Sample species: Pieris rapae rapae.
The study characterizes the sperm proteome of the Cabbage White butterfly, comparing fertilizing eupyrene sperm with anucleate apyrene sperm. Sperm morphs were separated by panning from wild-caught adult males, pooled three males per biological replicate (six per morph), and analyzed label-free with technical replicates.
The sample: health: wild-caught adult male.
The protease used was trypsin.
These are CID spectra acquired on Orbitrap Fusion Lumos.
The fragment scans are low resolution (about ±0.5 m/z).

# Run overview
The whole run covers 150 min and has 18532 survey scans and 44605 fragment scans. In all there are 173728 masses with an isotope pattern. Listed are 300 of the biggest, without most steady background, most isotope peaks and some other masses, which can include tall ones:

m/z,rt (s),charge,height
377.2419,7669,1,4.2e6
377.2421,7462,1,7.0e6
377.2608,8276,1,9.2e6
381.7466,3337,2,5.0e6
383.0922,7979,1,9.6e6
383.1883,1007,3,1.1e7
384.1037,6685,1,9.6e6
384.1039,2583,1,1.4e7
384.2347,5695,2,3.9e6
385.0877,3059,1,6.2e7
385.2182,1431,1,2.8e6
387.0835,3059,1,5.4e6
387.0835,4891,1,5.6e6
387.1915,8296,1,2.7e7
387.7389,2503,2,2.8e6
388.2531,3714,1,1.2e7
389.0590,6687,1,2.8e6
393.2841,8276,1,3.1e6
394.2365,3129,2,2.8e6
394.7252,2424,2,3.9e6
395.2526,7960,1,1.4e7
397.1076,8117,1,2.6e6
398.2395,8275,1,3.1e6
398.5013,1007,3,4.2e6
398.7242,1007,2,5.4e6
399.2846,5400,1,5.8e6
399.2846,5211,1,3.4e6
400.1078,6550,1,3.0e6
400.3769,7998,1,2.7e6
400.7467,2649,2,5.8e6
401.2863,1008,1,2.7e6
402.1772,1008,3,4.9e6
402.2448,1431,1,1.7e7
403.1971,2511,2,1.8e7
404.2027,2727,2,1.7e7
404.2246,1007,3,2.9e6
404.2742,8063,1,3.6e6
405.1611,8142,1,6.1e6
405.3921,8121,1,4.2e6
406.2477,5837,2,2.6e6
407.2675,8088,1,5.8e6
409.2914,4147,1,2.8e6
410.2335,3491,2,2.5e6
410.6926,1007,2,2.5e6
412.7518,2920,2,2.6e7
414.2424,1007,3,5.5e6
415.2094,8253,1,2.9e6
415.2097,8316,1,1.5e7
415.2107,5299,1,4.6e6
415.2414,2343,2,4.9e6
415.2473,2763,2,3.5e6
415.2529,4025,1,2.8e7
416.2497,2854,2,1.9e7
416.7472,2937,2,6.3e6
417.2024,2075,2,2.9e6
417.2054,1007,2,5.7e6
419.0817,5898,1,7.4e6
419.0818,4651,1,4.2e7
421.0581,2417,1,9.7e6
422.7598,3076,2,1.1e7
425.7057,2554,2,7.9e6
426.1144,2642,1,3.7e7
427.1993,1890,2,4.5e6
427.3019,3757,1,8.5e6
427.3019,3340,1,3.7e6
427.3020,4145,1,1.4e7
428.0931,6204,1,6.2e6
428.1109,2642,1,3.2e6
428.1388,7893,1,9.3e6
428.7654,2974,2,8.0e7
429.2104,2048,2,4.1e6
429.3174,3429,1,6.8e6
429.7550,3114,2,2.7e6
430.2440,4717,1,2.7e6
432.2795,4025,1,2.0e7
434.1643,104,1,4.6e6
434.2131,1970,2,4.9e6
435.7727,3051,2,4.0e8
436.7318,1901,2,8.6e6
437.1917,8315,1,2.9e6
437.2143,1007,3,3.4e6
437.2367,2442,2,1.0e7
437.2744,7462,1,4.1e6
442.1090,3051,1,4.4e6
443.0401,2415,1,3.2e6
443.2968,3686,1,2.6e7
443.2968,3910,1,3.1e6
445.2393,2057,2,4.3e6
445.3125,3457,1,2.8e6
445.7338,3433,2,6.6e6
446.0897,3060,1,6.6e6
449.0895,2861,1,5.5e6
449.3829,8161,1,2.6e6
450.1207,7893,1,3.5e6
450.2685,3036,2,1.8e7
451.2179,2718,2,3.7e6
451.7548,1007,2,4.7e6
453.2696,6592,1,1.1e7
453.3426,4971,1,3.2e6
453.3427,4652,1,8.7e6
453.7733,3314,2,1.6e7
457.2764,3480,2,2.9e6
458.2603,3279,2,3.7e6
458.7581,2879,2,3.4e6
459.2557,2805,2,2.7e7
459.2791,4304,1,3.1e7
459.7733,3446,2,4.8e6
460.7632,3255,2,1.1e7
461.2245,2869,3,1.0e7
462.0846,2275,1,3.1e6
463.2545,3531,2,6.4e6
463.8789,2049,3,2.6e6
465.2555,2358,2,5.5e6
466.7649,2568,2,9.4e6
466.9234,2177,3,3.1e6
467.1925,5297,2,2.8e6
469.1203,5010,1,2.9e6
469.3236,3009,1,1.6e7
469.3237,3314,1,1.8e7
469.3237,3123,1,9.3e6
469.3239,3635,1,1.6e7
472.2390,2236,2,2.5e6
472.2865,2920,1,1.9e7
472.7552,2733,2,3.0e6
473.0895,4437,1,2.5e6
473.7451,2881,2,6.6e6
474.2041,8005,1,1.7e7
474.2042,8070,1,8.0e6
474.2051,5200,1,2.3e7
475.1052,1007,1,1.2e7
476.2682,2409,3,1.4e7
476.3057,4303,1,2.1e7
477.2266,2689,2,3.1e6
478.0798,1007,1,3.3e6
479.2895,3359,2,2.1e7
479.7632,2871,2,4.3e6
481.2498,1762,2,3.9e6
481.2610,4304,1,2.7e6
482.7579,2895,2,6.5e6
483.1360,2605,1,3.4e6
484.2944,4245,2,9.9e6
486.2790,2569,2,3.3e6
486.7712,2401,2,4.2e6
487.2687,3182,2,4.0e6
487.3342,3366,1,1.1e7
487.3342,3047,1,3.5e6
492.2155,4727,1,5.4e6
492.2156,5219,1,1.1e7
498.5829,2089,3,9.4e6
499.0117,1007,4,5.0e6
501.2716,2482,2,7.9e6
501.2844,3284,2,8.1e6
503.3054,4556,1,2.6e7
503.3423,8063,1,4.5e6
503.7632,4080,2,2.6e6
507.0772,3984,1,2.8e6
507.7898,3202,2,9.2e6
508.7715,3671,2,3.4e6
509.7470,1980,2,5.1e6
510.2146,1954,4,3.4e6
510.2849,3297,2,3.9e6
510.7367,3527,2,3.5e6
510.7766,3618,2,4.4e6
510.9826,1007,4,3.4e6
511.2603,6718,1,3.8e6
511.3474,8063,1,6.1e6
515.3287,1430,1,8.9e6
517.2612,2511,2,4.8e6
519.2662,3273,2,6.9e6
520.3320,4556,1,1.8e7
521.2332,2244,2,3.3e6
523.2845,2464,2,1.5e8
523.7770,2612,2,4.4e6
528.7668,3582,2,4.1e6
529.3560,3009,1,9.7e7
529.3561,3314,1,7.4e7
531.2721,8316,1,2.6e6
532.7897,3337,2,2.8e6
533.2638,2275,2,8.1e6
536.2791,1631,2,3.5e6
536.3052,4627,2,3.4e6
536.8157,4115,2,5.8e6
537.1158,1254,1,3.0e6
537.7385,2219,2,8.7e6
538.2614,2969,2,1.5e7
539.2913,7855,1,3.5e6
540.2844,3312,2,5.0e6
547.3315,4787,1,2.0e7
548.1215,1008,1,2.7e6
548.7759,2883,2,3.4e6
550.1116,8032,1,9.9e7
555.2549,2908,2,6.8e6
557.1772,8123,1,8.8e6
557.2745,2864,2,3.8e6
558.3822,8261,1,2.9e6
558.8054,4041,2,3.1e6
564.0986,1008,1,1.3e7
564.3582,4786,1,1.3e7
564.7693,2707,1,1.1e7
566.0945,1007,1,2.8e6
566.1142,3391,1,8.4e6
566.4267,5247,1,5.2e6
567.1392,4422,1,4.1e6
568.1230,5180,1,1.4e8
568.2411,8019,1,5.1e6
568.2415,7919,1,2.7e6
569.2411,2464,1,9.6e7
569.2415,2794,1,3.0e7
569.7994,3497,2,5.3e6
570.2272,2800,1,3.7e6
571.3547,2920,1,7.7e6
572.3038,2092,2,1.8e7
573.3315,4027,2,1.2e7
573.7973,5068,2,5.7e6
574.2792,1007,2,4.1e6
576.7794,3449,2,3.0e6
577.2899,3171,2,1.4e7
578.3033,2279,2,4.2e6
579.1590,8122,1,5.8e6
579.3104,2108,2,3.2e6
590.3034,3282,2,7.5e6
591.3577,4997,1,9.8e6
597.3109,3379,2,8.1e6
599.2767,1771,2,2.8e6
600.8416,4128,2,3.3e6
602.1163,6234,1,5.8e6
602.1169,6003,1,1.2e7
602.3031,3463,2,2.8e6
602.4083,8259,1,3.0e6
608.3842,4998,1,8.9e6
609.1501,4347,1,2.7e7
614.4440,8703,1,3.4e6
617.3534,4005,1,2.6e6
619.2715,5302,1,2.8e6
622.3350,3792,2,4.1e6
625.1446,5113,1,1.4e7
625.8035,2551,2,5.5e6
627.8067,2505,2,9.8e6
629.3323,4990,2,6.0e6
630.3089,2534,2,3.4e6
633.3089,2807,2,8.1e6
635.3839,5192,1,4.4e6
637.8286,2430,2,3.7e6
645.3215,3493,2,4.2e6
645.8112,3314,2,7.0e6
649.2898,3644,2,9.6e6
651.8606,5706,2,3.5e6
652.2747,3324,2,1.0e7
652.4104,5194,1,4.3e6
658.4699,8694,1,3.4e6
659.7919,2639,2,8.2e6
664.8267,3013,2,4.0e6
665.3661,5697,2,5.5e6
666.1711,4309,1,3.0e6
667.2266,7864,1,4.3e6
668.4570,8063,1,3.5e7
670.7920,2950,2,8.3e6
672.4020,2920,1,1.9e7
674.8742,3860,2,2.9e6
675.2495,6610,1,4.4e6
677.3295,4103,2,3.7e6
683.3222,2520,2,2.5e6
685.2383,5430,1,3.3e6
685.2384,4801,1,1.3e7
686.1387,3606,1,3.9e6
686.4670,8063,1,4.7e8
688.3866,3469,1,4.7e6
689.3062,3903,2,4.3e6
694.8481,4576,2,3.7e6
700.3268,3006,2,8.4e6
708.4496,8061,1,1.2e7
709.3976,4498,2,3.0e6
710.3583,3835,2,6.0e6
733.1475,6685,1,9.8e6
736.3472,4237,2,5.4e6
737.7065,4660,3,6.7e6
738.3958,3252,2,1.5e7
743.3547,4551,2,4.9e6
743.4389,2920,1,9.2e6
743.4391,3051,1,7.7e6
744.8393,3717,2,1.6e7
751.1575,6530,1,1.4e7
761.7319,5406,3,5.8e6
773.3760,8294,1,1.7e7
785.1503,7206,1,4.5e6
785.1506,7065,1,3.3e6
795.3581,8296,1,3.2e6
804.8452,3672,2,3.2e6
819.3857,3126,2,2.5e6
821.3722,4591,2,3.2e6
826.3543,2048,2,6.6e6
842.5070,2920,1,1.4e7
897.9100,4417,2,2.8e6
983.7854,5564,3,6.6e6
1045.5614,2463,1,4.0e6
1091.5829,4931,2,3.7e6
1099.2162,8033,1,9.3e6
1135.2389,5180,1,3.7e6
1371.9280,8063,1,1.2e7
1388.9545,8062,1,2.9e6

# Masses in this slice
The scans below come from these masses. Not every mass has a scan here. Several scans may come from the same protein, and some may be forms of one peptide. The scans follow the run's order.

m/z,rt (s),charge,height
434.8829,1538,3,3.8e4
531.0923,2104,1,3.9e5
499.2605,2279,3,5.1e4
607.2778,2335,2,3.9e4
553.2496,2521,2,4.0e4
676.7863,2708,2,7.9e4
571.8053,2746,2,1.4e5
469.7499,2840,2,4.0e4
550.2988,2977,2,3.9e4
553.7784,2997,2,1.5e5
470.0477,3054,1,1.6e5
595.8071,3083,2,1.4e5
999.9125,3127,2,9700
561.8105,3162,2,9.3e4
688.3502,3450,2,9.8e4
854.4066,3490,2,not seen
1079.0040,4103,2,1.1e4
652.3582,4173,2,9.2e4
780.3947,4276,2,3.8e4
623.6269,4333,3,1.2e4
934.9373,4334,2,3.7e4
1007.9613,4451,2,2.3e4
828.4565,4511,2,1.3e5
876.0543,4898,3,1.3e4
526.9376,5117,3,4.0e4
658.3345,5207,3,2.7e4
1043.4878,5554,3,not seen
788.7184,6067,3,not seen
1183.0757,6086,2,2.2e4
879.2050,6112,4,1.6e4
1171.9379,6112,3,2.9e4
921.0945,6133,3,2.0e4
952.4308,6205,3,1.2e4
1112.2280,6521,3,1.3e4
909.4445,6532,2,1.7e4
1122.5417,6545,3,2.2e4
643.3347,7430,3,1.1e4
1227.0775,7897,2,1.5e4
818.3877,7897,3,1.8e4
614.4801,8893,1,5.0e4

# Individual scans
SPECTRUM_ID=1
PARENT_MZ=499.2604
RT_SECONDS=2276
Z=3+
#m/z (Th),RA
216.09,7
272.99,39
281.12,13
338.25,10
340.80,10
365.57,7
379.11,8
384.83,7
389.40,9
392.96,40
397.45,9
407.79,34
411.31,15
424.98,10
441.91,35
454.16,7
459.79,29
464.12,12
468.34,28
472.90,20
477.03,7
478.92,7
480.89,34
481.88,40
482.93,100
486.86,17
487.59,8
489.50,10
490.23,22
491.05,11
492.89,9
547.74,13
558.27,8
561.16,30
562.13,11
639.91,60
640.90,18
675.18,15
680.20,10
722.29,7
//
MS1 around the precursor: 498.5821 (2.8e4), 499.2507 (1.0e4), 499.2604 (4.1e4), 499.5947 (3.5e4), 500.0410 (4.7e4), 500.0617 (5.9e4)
Fragment annotation:
a2 216.09
a3 272.99
y5^2 281.12
b7^2 338.25
y7^2 411.31
y5 561.16
b7 or b13^2 675.18
Putative IDs: {"ENGSSSIM[Oxidation]ISTILK": "60%"}

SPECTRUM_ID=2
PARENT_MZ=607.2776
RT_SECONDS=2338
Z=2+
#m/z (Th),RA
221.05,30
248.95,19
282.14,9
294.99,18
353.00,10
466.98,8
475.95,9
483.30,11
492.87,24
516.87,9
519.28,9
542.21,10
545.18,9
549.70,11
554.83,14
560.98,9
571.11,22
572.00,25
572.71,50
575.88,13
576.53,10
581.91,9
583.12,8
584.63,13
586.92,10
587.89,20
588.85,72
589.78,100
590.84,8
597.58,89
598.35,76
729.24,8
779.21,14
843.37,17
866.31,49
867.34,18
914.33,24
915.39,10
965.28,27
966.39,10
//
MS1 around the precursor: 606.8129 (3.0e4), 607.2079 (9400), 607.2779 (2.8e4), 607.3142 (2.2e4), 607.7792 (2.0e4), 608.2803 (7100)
Fragment annotation:
a2 221.05
b2 248.95
y10^2 483.30
b6-18 545.18
y8 779.21
y9 866.31
y9 13C 867.34
y10 965.28
y10 13C 966.39
Putative IDs: {"TFVSGAC[Carbamidomethyl]DASAK": "50%"}

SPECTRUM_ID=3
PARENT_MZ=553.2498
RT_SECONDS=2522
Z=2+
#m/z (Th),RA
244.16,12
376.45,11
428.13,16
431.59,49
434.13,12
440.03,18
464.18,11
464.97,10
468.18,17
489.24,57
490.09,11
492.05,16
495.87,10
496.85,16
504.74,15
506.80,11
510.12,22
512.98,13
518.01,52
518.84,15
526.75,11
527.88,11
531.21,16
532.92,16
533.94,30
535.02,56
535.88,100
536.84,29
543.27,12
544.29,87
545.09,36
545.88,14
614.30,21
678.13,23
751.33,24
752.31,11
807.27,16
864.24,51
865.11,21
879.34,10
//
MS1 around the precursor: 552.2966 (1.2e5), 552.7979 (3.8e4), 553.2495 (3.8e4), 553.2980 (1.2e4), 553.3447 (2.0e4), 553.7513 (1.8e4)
Fragment annotation:
b5 428.13
y4 434.13
y9^2 489.24
y10^2 518.01
y5-18 531.21
precursor-18^2 544.29
y6 678.13
y7 807.27
y8 864.24
y8 13C 865.11
Putative IDs: {"AGIGEEDMAGR": "99%"}

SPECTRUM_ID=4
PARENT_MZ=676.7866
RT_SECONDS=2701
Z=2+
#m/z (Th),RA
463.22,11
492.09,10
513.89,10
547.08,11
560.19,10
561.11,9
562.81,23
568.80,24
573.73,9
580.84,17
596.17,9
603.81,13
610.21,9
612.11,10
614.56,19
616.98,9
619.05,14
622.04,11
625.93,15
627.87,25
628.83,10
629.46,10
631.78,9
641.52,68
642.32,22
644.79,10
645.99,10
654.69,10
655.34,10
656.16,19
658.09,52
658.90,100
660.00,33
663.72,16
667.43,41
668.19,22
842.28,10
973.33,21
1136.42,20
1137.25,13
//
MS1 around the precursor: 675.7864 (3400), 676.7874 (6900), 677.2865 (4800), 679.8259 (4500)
Fragment annotation:
y5 463.22
y10^2 568.80
precursor-18^2 667.43
y8 842.28
y9 973.33
y10 1136.42
y10 13C 1137.25
Putative IDs: {"SEYMDTYSASAK": "90%"}

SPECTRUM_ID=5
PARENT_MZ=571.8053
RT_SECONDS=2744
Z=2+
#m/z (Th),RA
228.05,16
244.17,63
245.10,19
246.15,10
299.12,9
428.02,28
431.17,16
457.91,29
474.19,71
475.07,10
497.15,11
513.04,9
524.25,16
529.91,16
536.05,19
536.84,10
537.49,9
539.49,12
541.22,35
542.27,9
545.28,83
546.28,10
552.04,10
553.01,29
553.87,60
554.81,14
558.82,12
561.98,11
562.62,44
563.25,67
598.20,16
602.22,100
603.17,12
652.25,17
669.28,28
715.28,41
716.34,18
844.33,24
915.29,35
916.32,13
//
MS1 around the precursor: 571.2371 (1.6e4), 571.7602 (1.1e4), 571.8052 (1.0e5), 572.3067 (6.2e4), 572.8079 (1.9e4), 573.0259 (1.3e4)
Fragment annotation:
b2 228.05
b3 299.12
b4 428.02
y4 474.19
y4 13C 475.07
b5-17 524.25
b5 541.22
b5 13C 542.27
y5 545.28
y5 13C 546.28
precursor-18^2 563.25
b6 598.20
y6 602.22
y6 13C 603.17
b7-17 652.25
b7 669.28
y7 715.28
y7 13C 716.34
y8 844.33
y9 915.29
y9 13C 916.32
Putative IDs: {"LNAELGAPETK": "99%"}

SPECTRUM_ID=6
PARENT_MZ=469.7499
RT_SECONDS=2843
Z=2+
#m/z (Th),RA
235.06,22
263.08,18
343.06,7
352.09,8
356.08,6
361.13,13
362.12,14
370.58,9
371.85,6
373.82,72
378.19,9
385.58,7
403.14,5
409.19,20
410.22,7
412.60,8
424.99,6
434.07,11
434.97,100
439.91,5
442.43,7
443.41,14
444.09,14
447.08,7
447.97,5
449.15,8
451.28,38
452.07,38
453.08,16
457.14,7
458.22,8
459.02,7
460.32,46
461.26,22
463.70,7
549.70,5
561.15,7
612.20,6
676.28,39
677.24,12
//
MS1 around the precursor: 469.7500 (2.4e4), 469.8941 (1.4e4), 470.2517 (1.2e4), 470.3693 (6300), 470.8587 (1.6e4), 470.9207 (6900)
Fragment annotation:
a2 235.06
b2 263.08
y3-18 343.06
y3 361.13
b3 378.19
b4-18 447.08
y4-17 457.14
precursor-18^2 460.32
y6 676.28
Putative IDs: {"YVDSLVSR": "95%"}

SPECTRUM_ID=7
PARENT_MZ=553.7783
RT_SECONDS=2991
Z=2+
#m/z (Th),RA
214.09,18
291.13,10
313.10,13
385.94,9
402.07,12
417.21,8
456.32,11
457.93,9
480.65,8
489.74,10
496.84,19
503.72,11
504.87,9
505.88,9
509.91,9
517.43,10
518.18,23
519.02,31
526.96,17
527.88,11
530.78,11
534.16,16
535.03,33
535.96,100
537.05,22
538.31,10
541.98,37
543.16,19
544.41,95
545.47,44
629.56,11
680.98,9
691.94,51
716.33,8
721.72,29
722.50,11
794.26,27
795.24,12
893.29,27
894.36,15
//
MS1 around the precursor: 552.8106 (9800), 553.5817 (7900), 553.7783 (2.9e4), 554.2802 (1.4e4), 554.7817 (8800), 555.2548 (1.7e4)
Fragment annotation:
b2 214.09
y3 291.13
b3 313.10
precursor-18^2 544.41
y7 794.26
y7 13C 795.24
y8 893.29
y8 13C 894.36
Putative IDs: {"VNVC[Carbamidomethyl]ELTSGK": "90%"}

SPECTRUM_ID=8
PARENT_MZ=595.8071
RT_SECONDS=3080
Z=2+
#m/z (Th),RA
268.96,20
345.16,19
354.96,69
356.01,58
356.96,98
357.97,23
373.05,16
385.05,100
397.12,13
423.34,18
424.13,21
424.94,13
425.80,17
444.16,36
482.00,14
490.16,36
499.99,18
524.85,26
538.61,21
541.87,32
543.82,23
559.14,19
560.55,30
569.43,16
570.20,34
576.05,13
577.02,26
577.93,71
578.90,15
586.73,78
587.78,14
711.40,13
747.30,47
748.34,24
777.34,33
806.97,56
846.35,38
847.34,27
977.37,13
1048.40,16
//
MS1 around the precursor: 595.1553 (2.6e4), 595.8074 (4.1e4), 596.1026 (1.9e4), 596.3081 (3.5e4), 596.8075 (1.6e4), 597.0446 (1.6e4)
Fragment annotation:
b4 345.16
y8^2 424.13
b5 444.16
y4 490.16
y10^2 524.85
b6 559.14
precursor-18^2 586.73
y7 747.30
y7 13C 748.34
y8 846.35
y9 977.37
y10 1048.40
Putative IDs: {"AAAMVDAATIEK": "99%"}

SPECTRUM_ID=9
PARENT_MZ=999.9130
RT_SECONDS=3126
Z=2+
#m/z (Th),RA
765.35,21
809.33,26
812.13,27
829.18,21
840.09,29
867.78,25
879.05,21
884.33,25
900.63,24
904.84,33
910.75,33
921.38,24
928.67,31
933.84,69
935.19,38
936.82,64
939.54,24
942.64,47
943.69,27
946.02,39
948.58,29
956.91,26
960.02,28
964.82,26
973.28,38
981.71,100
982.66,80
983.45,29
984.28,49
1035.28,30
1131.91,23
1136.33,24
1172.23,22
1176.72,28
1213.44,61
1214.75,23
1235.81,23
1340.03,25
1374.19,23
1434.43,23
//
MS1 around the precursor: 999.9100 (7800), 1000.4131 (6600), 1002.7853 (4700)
Fragment annotation: no assignments
Putative IDs: {"TDNC[Carbamidomethyl]NTC[Carbamidomethyl]EC[Carbamidomethyl]VIIDEQK": "60%"}

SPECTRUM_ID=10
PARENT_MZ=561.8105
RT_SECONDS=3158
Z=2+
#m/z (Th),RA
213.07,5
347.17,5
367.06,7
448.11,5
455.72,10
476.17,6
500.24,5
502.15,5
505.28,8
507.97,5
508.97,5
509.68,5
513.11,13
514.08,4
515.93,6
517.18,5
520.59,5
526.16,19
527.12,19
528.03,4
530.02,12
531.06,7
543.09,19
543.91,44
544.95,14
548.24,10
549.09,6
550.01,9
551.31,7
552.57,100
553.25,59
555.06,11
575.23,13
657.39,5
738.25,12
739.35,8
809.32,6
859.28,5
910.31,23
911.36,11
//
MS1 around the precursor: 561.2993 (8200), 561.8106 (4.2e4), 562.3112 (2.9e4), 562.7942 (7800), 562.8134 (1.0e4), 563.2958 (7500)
Fragment annotation:
b2 213.07
y3 347.17
b4-18 367.06
y8^2 455.72
y4 476.17
b5 548.24
precursor-18^2 552.57
y5 575.23
y6 738.25
y7 809.32
b8-18 859.28
y8 910.31
y8 13C 911.36
Putative IDs: {"VLTAYVETAR": "99%"}

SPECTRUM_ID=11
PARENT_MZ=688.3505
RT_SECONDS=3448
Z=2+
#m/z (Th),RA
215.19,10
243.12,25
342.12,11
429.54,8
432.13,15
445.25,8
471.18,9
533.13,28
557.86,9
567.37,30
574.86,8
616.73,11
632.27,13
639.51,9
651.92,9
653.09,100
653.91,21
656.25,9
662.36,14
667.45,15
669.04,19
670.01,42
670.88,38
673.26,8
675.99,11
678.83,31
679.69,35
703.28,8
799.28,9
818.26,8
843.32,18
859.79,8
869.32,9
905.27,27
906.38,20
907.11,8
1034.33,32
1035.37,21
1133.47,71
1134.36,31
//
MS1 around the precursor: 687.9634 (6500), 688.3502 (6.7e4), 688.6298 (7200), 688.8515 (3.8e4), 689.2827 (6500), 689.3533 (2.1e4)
Fragment annotation:
a2 215.19
b2 or y2-17 243.12
b3 342.12
y4 432.13
b4 471.18
y5 533.13
y11^2 567.37
y6 632.27
b6 673.26
precursor-18^2 679.69
y7 703.28
y8 818.26
b8 843.32
y9 905.27
y9 13C 906.38
y10 1034.33
y10 13C 1035.37
y11 1133.47
y11 13C 1134.36
Putative IDs: {"LEVESDAVTGDIK": "99%"}

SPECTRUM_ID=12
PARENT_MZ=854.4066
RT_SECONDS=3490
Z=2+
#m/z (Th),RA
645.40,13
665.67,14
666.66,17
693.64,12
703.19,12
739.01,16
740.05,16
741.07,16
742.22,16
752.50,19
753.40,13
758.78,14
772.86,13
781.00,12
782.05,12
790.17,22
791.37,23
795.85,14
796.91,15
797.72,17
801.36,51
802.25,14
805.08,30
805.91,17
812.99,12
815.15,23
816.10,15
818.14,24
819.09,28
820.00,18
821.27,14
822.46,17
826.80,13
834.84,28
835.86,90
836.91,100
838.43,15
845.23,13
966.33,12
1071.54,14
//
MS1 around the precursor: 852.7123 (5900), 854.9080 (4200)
Fragment annotation:
y6 742.22
b7-18 801.36
b7-18 13C 802.25
y13^2 805.08
b8 966.33
Putative IDs: {"VAQNENYFLDQPNR": "60%"}

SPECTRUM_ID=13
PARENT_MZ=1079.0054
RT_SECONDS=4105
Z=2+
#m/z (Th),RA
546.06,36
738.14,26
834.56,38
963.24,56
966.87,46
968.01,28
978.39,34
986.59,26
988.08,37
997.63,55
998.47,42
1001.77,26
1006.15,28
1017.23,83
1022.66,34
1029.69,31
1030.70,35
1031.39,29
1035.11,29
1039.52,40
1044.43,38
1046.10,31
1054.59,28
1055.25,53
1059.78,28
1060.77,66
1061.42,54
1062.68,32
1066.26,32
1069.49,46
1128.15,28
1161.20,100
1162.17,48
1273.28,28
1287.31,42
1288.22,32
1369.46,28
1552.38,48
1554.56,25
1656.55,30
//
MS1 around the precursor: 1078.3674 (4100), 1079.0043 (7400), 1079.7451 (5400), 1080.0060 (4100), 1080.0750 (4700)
Fragment annotation:
y9 997.63
y9 13C 998.47
y13 1369.46
y16 1656.55
Putative IDs: {"TGNEVDATDADAQNPIAAIDR": "60%"}

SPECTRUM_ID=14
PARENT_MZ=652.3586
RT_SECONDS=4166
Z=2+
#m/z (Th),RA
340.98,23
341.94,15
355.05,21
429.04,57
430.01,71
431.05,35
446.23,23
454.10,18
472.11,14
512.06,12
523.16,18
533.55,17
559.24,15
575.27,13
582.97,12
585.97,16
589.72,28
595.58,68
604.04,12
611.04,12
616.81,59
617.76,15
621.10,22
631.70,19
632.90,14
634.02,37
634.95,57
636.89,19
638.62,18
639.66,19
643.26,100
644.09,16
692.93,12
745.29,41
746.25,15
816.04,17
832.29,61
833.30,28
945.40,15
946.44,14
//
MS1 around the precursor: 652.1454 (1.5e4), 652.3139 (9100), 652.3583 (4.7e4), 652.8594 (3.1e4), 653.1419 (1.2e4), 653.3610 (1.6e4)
Fragment annotation:
b4-18 340.98
y4 446.23
b5-18 454.10
b5 472.11
b6 559.24
y5 575.27
precursor-18^2 643.26
y7 745.29
y7 13C 746.25
y8 832.29
y8 13C 833.30
y9 945.40
Putative IDs: {"VSATLSGLEGELK": "99%"}

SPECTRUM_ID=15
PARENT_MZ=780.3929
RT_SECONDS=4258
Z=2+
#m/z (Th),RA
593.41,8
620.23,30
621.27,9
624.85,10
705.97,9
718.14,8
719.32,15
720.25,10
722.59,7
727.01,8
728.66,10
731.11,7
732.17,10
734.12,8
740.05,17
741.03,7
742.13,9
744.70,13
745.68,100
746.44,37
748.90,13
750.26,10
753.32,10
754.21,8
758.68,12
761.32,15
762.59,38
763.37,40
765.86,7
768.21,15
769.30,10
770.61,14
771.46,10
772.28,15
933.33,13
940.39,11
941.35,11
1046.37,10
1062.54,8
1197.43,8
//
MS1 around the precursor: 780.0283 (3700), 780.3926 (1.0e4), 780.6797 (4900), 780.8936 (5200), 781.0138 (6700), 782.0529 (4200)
Fragment annotation:
y6 620.23
y6 13C 621.27
y7 719.32
b7 742.13
y14^2 744.70
y9 933.33
b9 940.39
y10 1046.37
b12 1197.43
Putative IDs: {"AAEELIDVVGAESEK": "99%"}

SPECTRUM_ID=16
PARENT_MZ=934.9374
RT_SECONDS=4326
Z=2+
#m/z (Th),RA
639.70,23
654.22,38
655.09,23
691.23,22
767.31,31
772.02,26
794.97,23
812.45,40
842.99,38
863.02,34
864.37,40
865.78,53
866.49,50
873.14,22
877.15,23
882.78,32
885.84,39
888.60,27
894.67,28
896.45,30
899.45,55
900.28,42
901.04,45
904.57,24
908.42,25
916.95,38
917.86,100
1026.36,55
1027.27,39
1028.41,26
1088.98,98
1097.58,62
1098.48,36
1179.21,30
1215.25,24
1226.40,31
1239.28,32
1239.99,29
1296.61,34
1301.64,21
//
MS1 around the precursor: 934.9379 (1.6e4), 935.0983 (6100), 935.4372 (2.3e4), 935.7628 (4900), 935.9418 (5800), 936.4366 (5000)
Fragment annotation:
y6 654.22
y7 767.31
b8 772.02
y8 866.49
y9 1026.36
y9 13C 1027.27
y10 1097.58
y10 13C 1098.48
b12 1215.25
Putative IDs: {"VDAQDDGAAC[Carbamidomethyl]VLTFTSAK": "90%"}

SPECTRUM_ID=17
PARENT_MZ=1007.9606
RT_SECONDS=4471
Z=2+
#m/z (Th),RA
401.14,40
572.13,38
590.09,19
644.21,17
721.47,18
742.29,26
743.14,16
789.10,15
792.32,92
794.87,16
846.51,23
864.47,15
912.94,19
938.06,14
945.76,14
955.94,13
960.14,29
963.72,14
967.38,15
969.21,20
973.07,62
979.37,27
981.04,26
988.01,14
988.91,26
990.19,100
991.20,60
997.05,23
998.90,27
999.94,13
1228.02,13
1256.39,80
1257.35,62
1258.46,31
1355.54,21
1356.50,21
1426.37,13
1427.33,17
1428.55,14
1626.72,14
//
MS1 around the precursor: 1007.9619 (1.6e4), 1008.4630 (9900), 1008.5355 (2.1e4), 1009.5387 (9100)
Fragment annotation:
b5-17 572.13
b7-17 742.29
b7-17 13C 743.14
y8-18 979.37
precursor-18^2 998.90
y11 1256.39
y11 13C 1257.35
y12 1355.54
y12 13C 1356.50
y13 1426.37
Putative IDs: {"QNFQAAVGSDNFDTEMLK": "60%"}

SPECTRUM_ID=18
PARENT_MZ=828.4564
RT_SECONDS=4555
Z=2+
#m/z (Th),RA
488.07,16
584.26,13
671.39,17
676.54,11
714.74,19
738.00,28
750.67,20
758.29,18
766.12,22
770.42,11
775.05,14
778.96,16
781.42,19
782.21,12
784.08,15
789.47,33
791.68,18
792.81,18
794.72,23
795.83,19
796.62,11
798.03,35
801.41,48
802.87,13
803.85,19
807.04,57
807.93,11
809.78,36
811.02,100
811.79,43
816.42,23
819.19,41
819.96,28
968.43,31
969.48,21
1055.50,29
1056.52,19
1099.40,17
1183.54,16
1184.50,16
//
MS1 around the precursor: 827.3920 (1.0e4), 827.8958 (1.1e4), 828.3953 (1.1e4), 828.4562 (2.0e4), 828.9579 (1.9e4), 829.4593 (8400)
Fragment annotation:
y5-17 671.39
y12^2 714.74
y6 801.41
precursor-18^2 819.19
b9 968.43
b9 13C 969.48
y9 1099.40
Putative IDs: {"DLTNILANIDERLR": "50%"}

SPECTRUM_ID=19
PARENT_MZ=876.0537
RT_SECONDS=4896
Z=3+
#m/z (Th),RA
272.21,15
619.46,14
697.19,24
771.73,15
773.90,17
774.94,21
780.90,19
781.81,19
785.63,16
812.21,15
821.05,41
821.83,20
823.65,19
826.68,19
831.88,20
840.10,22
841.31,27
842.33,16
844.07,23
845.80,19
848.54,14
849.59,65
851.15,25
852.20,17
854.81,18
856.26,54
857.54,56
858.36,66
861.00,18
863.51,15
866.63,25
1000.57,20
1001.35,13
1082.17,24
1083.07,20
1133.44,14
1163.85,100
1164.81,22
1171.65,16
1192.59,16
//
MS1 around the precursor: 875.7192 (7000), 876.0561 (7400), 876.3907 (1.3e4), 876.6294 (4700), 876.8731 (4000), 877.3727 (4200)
Fragment annotation:
y2-18 272.21
y14^2 821.05
b7 849.59
Putative IDs: {"MPPKEEHHNQSFTC[Carbamidomethyl]QAQNTADR": "30%"}

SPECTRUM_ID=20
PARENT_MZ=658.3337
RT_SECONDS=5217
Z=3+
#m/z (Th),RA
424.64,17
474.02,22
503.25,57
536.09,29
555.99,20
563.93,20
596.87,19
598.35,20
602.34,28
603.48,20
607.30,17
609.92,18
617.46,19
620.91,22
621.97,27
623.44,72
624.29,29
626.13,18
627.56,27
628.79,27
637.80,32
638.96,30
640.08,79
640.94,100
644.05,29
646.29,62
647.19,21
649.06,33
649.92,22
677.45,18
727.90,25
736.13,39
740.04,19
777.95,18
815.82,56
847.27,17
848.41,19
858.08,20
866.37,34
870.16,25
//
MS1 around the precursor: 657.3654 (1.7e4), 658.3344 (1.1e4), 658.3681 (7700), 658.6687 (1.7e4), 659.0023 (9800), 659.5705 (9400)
Fragment annotation:
y4 503.25
b9^2 563.93
y5 602.34
b10^2 or y15^3 620.91
b12^2 736.13
y7 847.27
y14^2 866.37
Putative IDs: {"IQYLHNDLENMVLNTR": "90%"}

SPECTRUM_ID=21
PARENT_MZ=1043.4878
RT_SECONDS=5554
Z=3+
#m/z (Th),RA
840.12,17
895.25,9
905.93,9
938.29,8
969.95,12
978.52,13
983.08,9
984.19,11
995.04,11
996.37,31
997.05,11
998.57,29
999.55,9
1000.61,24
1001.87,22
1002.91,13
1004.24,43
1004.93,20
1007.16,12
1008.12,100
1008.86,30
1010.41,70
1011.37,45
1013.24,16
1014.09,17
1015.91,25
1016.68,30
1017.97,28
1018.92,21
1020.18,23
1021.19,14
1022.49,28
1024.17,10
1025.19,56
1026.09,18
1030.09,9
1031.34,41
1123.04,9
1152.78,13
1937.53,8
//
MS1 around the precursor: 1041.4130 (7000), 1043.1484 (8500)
Fragment annotation:
b15^2 840.12
b9-17 978.52
b18^2 1010.41
y19^2 1017.97
b19-18^2 1030.09
Putative IDs: {"FSMVINDSTVEELNVEPDGTGLSC[Carbamidomethyl]SLADK as its M+1 isotope": "35%"}

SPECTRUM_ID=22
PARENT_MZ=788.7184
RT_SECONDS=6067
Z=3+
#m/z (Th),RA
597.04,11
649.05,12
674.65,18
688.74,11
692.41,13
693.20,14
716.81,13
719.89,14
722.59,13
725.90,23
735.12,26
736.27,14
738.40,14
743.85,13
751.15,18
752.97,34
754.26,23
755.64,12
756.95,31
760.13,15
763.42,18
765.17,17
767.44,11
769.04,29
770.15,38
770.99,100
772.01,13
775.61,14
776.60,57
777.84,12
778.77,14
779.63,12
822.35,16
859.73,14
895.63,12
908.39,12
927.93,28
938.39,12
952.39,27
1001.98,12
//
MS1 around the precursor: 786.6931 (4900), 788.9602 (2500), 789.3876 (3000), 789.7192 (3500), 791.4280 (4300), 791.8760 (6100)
Fragment annotation:
y6 722.59
b17^2 895.63
y8 908.39
Putative IDs: {"NWGDVETLGNLDAAGEFIVSTR": "60%"}

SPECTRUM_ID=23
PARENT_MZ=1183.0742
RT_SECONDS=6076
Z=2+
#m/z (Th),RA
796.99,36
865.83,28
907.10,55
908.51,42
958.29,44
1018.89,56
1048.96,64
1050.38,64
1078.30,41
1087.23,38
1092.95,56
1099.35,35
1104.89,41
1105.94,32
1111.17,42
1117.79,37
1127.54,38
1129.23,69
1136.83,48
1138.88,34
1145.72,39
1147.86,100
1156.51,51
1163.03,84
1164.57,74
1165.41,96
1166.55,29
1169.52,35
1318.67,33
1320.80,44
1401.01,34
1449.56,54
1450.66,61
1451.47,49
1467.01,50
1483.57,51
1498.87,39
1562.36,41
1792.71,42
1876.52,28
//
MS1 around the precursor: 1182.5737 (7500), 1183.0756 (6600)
Fragment annotation:
y10 1050.38
y11 1165.41
y11 13C 1166.55
y14 1449.56
y17 1792.71
Putative IDs: {"NWGDVETLGNLDAAGEFIVSTR as its M+1 isotope": "75%"}

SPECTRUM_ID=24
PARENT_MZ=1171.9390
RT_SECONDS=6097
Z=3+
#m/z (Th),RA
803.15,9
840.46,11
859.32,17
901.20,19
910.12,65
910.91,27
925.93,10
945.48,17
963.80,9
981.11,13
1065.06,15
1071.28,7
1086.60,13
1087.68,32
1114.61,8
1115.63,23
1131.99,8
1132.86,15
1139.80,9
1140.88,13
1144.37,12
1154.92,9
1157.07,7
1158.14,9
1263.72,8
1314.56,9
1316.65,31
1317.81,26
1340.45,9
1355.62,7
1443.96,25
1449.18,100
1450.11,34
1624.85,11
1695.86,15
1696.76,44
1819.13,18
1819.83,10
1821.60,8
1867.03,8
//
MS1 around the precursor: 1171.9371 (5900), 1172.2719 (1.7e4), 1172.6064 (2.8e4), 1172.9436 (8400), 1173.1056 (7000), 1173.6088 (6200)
Fragment annotation:
y9 859.32
y18^2 910.12
b19^2 925.93
y19^2 945.48
y11 1086.60
y22^2 1087.68
b11 1114.61
b23-18^2 1131.99
b23^2 1140.88
y23^2 1144.37
b16 1624.85
b17 1695.86
Putative IDs: {"VKGTTDDLANVILGNLAPGNDDSFNISPVAVTASK": "90%"}

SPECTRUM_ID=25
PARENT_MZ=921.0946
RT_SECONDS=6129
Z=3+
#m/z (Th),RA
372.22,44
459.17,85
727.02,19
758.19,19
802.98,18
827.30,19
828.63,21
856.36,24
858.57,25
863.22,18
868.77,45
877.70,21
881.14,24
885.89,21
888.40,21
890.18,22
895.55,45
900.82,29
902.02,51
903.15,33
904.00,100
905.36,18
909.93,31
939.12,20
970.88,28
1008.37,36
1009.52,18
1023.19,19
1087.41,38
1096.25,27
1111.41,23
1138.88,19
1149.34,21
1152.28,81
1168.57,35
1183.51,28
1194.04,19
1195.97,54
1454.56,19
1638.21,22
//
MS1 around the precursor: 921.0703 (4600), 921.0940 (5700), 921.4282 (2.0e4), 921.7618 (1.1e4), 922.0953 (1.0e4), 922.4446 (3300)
Fragment annotation:
y3 372.22
y4 459.17
b12^2 727.02
y7 758.19
y8-18 827.30
b7-18 863.22
b15^2 877.70
b7 881.14
y9 1008.37
y9 13C 1009.52
b9 1111.41
b20^2 1152.28
b21^2 1195.97
Putative IDs: {"ISEYDC[Carbamidomethyl]IETEVLDSVYSGELSPQK": "90%"}

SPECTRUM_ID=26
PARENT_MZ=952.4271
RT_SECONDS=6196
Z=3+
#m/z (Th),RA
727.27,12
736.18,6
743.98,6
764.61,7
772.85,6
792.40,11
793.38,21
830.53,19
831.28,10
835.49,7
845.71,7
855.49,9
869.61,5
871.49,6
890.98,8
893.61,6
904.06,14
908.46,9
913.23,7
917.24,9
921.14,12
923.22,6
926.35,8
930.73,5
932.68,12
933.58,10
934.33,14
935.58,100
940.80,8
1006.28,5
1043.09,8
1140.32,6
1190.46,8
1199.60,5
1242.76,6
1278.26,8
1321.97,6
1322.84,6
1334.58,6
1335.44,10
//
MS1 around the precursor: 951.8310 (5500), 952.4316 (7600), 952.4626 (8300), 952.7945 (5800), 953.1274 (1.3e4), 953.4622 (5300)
Fragment annotation: no assignments
Putative IDs: no peptide assigned

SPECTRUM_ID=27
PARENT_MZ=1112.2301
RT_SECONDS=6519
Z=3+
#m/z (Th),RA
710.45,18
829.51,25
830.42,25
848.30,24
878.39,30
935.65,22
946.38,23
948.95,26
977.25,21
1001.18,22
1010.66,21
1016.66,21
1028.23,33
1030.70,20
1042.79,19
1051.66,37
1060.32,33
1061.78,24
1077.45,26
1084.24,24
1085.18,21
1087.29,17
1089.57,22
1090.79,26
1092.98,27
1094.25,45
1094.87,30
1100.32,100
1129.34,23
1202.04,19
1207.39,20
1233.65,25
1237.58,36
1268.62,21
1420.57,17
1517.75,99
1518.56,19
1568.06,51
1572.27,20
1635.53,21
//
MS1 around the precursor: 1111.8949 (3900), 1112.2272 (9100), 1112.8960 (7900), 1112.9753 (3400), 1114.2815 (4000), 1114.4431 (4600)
Fragment annotation:
y12^2 710.45
b17-18^2 829.51
y8 946.38
y9 1061.78
y11 1233.65
y29^2 1517.75
y30^2 1568.06
Putative IDs: {"QATPASIAAIAMAHVIEPAAWTADDVDETVIR as its M+1 isotope": "60%"}

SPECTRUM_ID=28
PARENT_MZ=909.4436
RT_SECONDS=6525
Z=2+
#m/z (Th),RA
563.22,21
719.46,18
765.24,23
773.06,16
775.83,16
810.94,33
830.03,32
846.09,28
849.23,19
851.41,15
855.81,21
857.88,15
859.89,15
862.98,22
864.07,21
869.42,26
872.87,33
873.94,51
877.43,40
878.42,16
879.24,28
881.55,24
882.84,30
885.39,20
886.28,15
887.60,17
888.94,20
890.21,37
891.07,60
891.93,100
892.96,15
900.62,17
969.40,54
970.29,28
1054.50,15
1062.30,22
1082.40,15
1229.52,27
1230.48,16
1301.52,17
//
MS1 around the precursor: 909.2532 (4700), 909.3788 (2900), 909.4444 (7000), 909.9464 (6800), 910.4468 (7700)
Fragment annotation:
y4 563.22
y6 765.24
b8 849.23
precursor-18^2 900.62
y8 969.40
y8 13C 970.29
y9 1082.40
y10 1229.52
y10 13C 1230.48
Putative IDs: {"TPGDFAFLGFSDIFQR": "90%"}

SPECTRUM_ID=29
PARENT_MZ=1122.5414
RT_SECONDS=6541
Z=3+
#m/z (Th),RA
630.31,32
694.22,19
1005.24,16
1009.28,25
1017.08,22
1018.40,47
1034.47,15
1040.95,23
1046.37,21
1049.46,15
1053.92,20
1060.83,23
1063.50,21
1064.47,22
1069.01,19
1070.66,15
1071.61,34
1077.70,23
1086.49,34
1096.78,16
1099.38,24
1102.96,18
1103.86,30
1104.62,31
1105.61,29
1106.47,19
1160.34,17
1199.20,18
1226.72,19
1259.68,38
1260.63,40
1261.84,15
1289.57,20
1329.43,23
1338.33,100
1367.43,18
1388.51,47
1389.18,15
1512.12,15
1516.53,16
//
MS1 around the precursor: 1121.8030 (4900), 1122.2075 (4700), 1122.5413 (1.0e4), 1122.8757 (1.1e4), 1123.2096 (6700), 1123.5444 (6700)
Fragment annotation:
y12^2 630.31
y6 or y13^2 694.22
y9 or y18^2 1018.40
b10 1046.37
b19^2 1053.92
y19^2 1069.01
b20^2 1102.96
y20^2 1103.86
y10 1105.61
y10 13C 1106.47
y21^2 1160.34
y12 1259.68
y23^2 1289.57
y24^2 1338.33
y25^2 1388.51
Putative IDs: {"GGNVDFTPEELATC[Carbamidomethyl]MLN[Deamidated]QQPGSPNLSILSFK": "30%", "GGNVDFTPEELATC[Carbamidomethyl]MLNQQ[Deamidated]PGSPNLSILSFK": "30%", "GGNVDFTPEELATC[Carbamidomethyl]MLNQ[Deamidated]QPGSPNLSILSFK": "20%"}

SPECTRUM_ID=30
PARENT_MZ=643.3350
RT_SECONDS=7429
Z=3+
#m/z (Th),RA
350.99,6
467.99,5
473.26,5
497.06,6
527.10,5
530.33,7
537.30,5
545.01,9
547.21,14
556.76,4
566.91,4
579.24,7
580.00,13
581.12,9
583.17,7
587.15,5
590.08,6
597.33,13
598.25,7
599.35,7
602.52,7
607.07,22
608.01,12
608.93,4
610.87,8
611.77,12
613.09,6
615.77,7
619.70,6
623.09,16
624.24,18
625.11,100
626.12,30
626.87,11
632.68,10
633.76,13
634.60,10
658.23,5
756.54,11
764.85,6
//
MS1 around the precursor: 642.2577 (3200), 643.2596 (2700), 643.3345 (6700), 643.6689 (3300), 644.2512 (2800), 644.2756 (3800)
Fragment annotation:
y4 530.33
Putative IDs: {"GENVADLIEDTLQILER": "90%"}

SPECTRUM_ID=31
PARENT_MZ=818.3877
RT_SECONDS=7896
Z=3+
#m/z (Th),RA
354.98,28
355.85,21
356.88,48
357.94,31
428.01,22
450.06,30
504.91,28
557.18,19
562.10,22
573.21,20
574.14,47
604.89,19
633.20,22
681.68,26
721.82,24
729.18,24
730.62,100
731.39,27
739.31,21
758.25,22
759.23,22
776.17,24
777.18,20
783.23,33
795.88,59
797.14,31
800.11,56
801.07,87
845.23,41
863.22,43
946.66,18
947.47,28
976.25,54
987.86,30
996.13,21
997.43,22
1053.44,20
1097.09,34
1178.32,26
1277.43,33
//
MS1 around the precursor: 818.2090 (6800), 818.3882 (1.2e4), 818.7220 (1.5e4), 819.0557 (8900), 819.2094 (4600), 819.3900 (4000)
Fragment annotation:
y5 562.10
b14^2 739.31
y7-18 758.25
y7 776.17
b15^2 795.88
b8 845.23
y8 863.22
b18^2 946.66
y9 976.25
b19-18^2 987.86
b19^2 997.43
b21^2 1097.09
b11 1178.32
b12 1277.43
Putative IDs: {"GVDESDIESFVVTVLSDVTEANQ": "90%"}

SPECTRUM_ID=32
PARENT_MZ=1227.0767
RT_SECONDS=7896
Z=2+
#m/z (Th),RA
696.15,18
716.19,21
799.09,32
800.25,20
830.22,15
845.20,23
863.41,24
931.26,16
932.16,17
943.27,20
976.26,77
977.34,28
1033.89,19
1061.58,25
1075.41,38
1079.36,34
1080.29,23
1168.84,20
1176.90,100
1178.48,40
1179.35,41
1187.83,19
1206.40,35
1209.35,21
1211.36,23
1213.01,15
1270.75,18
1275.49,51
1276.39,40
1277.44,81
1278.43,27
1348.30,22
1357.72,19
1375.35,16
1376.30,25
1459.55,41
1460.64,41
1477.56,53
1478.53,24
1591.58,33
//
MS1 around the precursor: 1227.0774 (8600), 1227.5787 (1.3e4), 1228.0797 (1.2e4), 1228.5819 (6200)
The same neutral mass as scan 31, at another charge and at about the same time. Recurring here: scan 31's b8, b11, b12, y8 and y9.
Fragment annotation:
b7 716.19
b8 845.20
y8 863.41
b9 932.16
y9 976.26
y9 13C 977.34
y10 1075.41
b10 1079.36
b10 13C 1080.29
b11 1178.48
y12 1275.49
y12 13C 1276.39
b12 1277.44
b12 13C 1278.43
b14-18 1459.55
b14-18 13C 1460.64
b14 1477.56
b14 13C 1478.53
Putative IDs: {"GVDESDIESFVVTVLSDVTEANQ": "90%"}

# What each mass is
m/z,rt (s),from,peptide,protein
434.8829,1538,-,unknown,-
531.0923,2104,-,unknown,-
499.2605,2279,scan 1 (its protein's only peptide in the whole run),ENGSSSIM[Oxidation]ISTILK (uncertain),"Serine/threonine-protein kinase TOR (A0A9P0XCP0), if the peptide is right (rests on one peptide)"
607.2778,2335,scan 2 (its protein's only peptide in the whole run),TFVSGAC[Carbamidomethyl]DASAK (only a guess),"Guanine nucleotide-binding protein G(I)/G(S)/G(T) subunit beta-1 (A0A9P0TQH6), if the peptide is right (rests on one peptide)"
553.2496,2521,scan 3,AGIGEEDMAGR,Uncharacterized protein (A0A9P0XEY5)
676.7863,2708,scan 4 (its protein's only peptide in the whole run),SEYMDTYSASAK,Uncharacterized protein (A0A9P0TWV4) (rests on one peptide)
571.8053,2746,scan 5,LNAELGAPETK,Uncharacterized protein (A0A9P0XEY5)
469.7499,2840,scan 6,YVDSLVSR,"Dynein beta chain, ciliary-like (A0A9P0XD60)"
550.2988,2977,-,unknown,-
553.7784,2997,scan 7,VNVC[Carbamidomethyl]ELTSGK,Peroxiredoxin-5 (A0A9P0TCU6)
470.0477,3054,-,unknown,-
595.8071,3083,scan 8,AAAMVDAATIEK,arginine kinase (A0A821TLV3)
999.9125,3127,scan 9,TDNC[Carbamidomethyl]NTC[Carbamidomethyl]EC[Carbamidomethyl]VIIDEQK (uncertain),"SMB domain-containing protein (A0A9P0X120), if the peptide is right"
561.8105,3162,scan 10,VLTAYVETAR,Uncharacterized protein (A0A9P0XEY5)
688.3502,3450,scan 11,LEVESDAVTGDIK,Uncharacterized protein (A0A9P0XEY5)
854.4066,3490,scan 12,VAQNENYFLDQPNR (uncertain),"Uncharacterized protein (A0A9P0XEY5), if the peptide is right"
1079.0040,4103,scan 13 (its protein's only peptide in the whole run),TGNEVDATDADAQNPIAAIDR (uncertain),"GTPase-activating protein (A0A9P0T6F7), if the peptide is right (rests on one peptide)"
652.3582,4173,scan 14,VSATLSGLEGELK,arginine kinase (A0A821TLV3)
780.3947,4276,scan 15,AAEELIDVVGAESEK,"Dynein beta chain, ciliary-like (A0A9P0XD60)"
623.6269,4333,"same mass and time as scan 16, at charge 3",VDAQDDGAAC[Carbamidomethyl]VLTFTSAK,Uncharacterized protein (A0A9P0XEY5)
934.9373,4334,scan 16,VDAQDDGAAC[Carbamidomethyl]VLTFTSAK,Uncharacterized protein (A0A9P0XEY5)
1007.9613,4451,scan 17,QNFQAAVGSDNFDTEMLK (uncertain),"Uncharacterized protein (A0A9P0TDL4), if the peptide is right"
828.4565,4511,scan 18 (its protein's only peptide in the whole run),DLTNILANIDERLR (uncertain),"Uncharacterized protein (A0A821MYY6), if the peptide is right (rests on one peptide)"
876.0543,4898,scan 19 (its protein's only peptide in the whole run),MPPKEEHHNQSFTC[Carbamidomethyl]QAQNTADR (only a guess),"Ig-like domain-containing protein (A0A821VCG1), if the peptide is right (rests on one peptide)"
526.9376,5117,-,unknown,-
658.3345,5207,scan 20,IQYLHNDLENMVLNTR,Uncharacterized protein (A0A9P0TDL4)
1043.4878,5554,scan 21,FSMVINDSTVEELNVEPDGTGLSC[Carbamidomethyl]SLADK as its M+1 isotope (only a guess),"Peroxiredoxin-5 (A0A9P0TCU6), if the peptide is right"
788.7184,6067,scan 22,NWGDVETLGNLDAAGEFIVSTR (uncertain),"arginine kinase (A0A821TLV3), if the peptide is right"
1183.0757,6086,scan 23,NWGDVETLGNLDAAGEFIVSTR as its M+1 isotope (uncertain),"arginine kinase (A0A821TLV3), if the peptide is right"
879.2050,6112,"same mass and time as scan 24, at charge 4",VKGTTDDLANVILGNLAPGNDDSFNISPVAVTASK,Uncharacterized protein (A0A9P0XEY5)
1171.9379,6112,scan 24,VKGTTDDLANVILGNLAPGNDDSFNISPVAVTASK,Uncharacterized protein (A0A9P0XEY5)
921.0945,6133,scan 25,ISEYDC[Carbamidomethyl]IETEVLDSVYSGELSPQK,Uncharacterized protein (A0A9P0XEY5)
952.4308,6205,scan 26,unknown,-
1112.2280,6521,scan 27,QATPASIAAIAMAHVIEPAAWTADDVDETVIR as its M+1 isotope (uncertain),"Uncharacterized protein (A0A9P0XEY5), if the peptide is right"
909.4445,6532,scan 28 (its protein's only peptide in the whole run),TPGDFAFLGFSDIFQR,C-type lectin domain-containing protein (A0A9P0XAK5) (rests on one peptide)
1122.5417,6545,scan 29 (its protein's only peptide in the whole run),GGNVDFTPEELATC[Carbamidomethyl]MLN[Deamidated]QQPGSPNLSILSFK (only a guess),"a variant or close relative of (S)-3-amino-2-methylpropionate transaminase (A0A9P0TJW4), if the peptide is right (rests on one peptide)"
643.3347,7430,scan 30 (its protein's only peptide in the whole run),GENVADLIEDTLQILER,Parkin coregulated gene protein homolog (A0A9P0XKF4) (rests on one peptide)
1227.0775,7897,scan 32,GVDESDIESFVVTVLSDVTEANQ,SMB domain-containing protein (A0A9P0X120)
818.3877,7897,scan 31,GVDESDIESFVVTVLSDVTEANQ,SMB domain-containing protein (A0A9P0X120)
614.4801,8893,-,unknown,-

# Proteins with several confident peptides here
- Scans 3, 5, 10, 11, 16, 24 and 25: 7 peptides of Uncharacterized protein (PIBRA_LOCUS8765, A0A9P0XEY5, Pieris brassicae). These scans cover residues 838-861, 927-972, 1006-1016, 1423-1435, 1562-1571 and 1735-1752 of its 2113 residues. Scans 12 and 27 may belong here too.
- Scans 6 and 15: 2 peptides of Dynein beta chain, ciliary-like (PIBRA_LOCUS8274, A0A9P0XD60, Pieris brassicae). These scans cover residues 927-934 and 3224-3238 of its 4606 residues.
- Scans 8 and 14: 2 peptides of arginine kinase (PMACD_LOCUS9129, A0A821TLV3, Pieris macdunnoughi). These scans cover residues 28-39 and 181-193 of its 385 residues. Scans 22 and 23 may belong here too.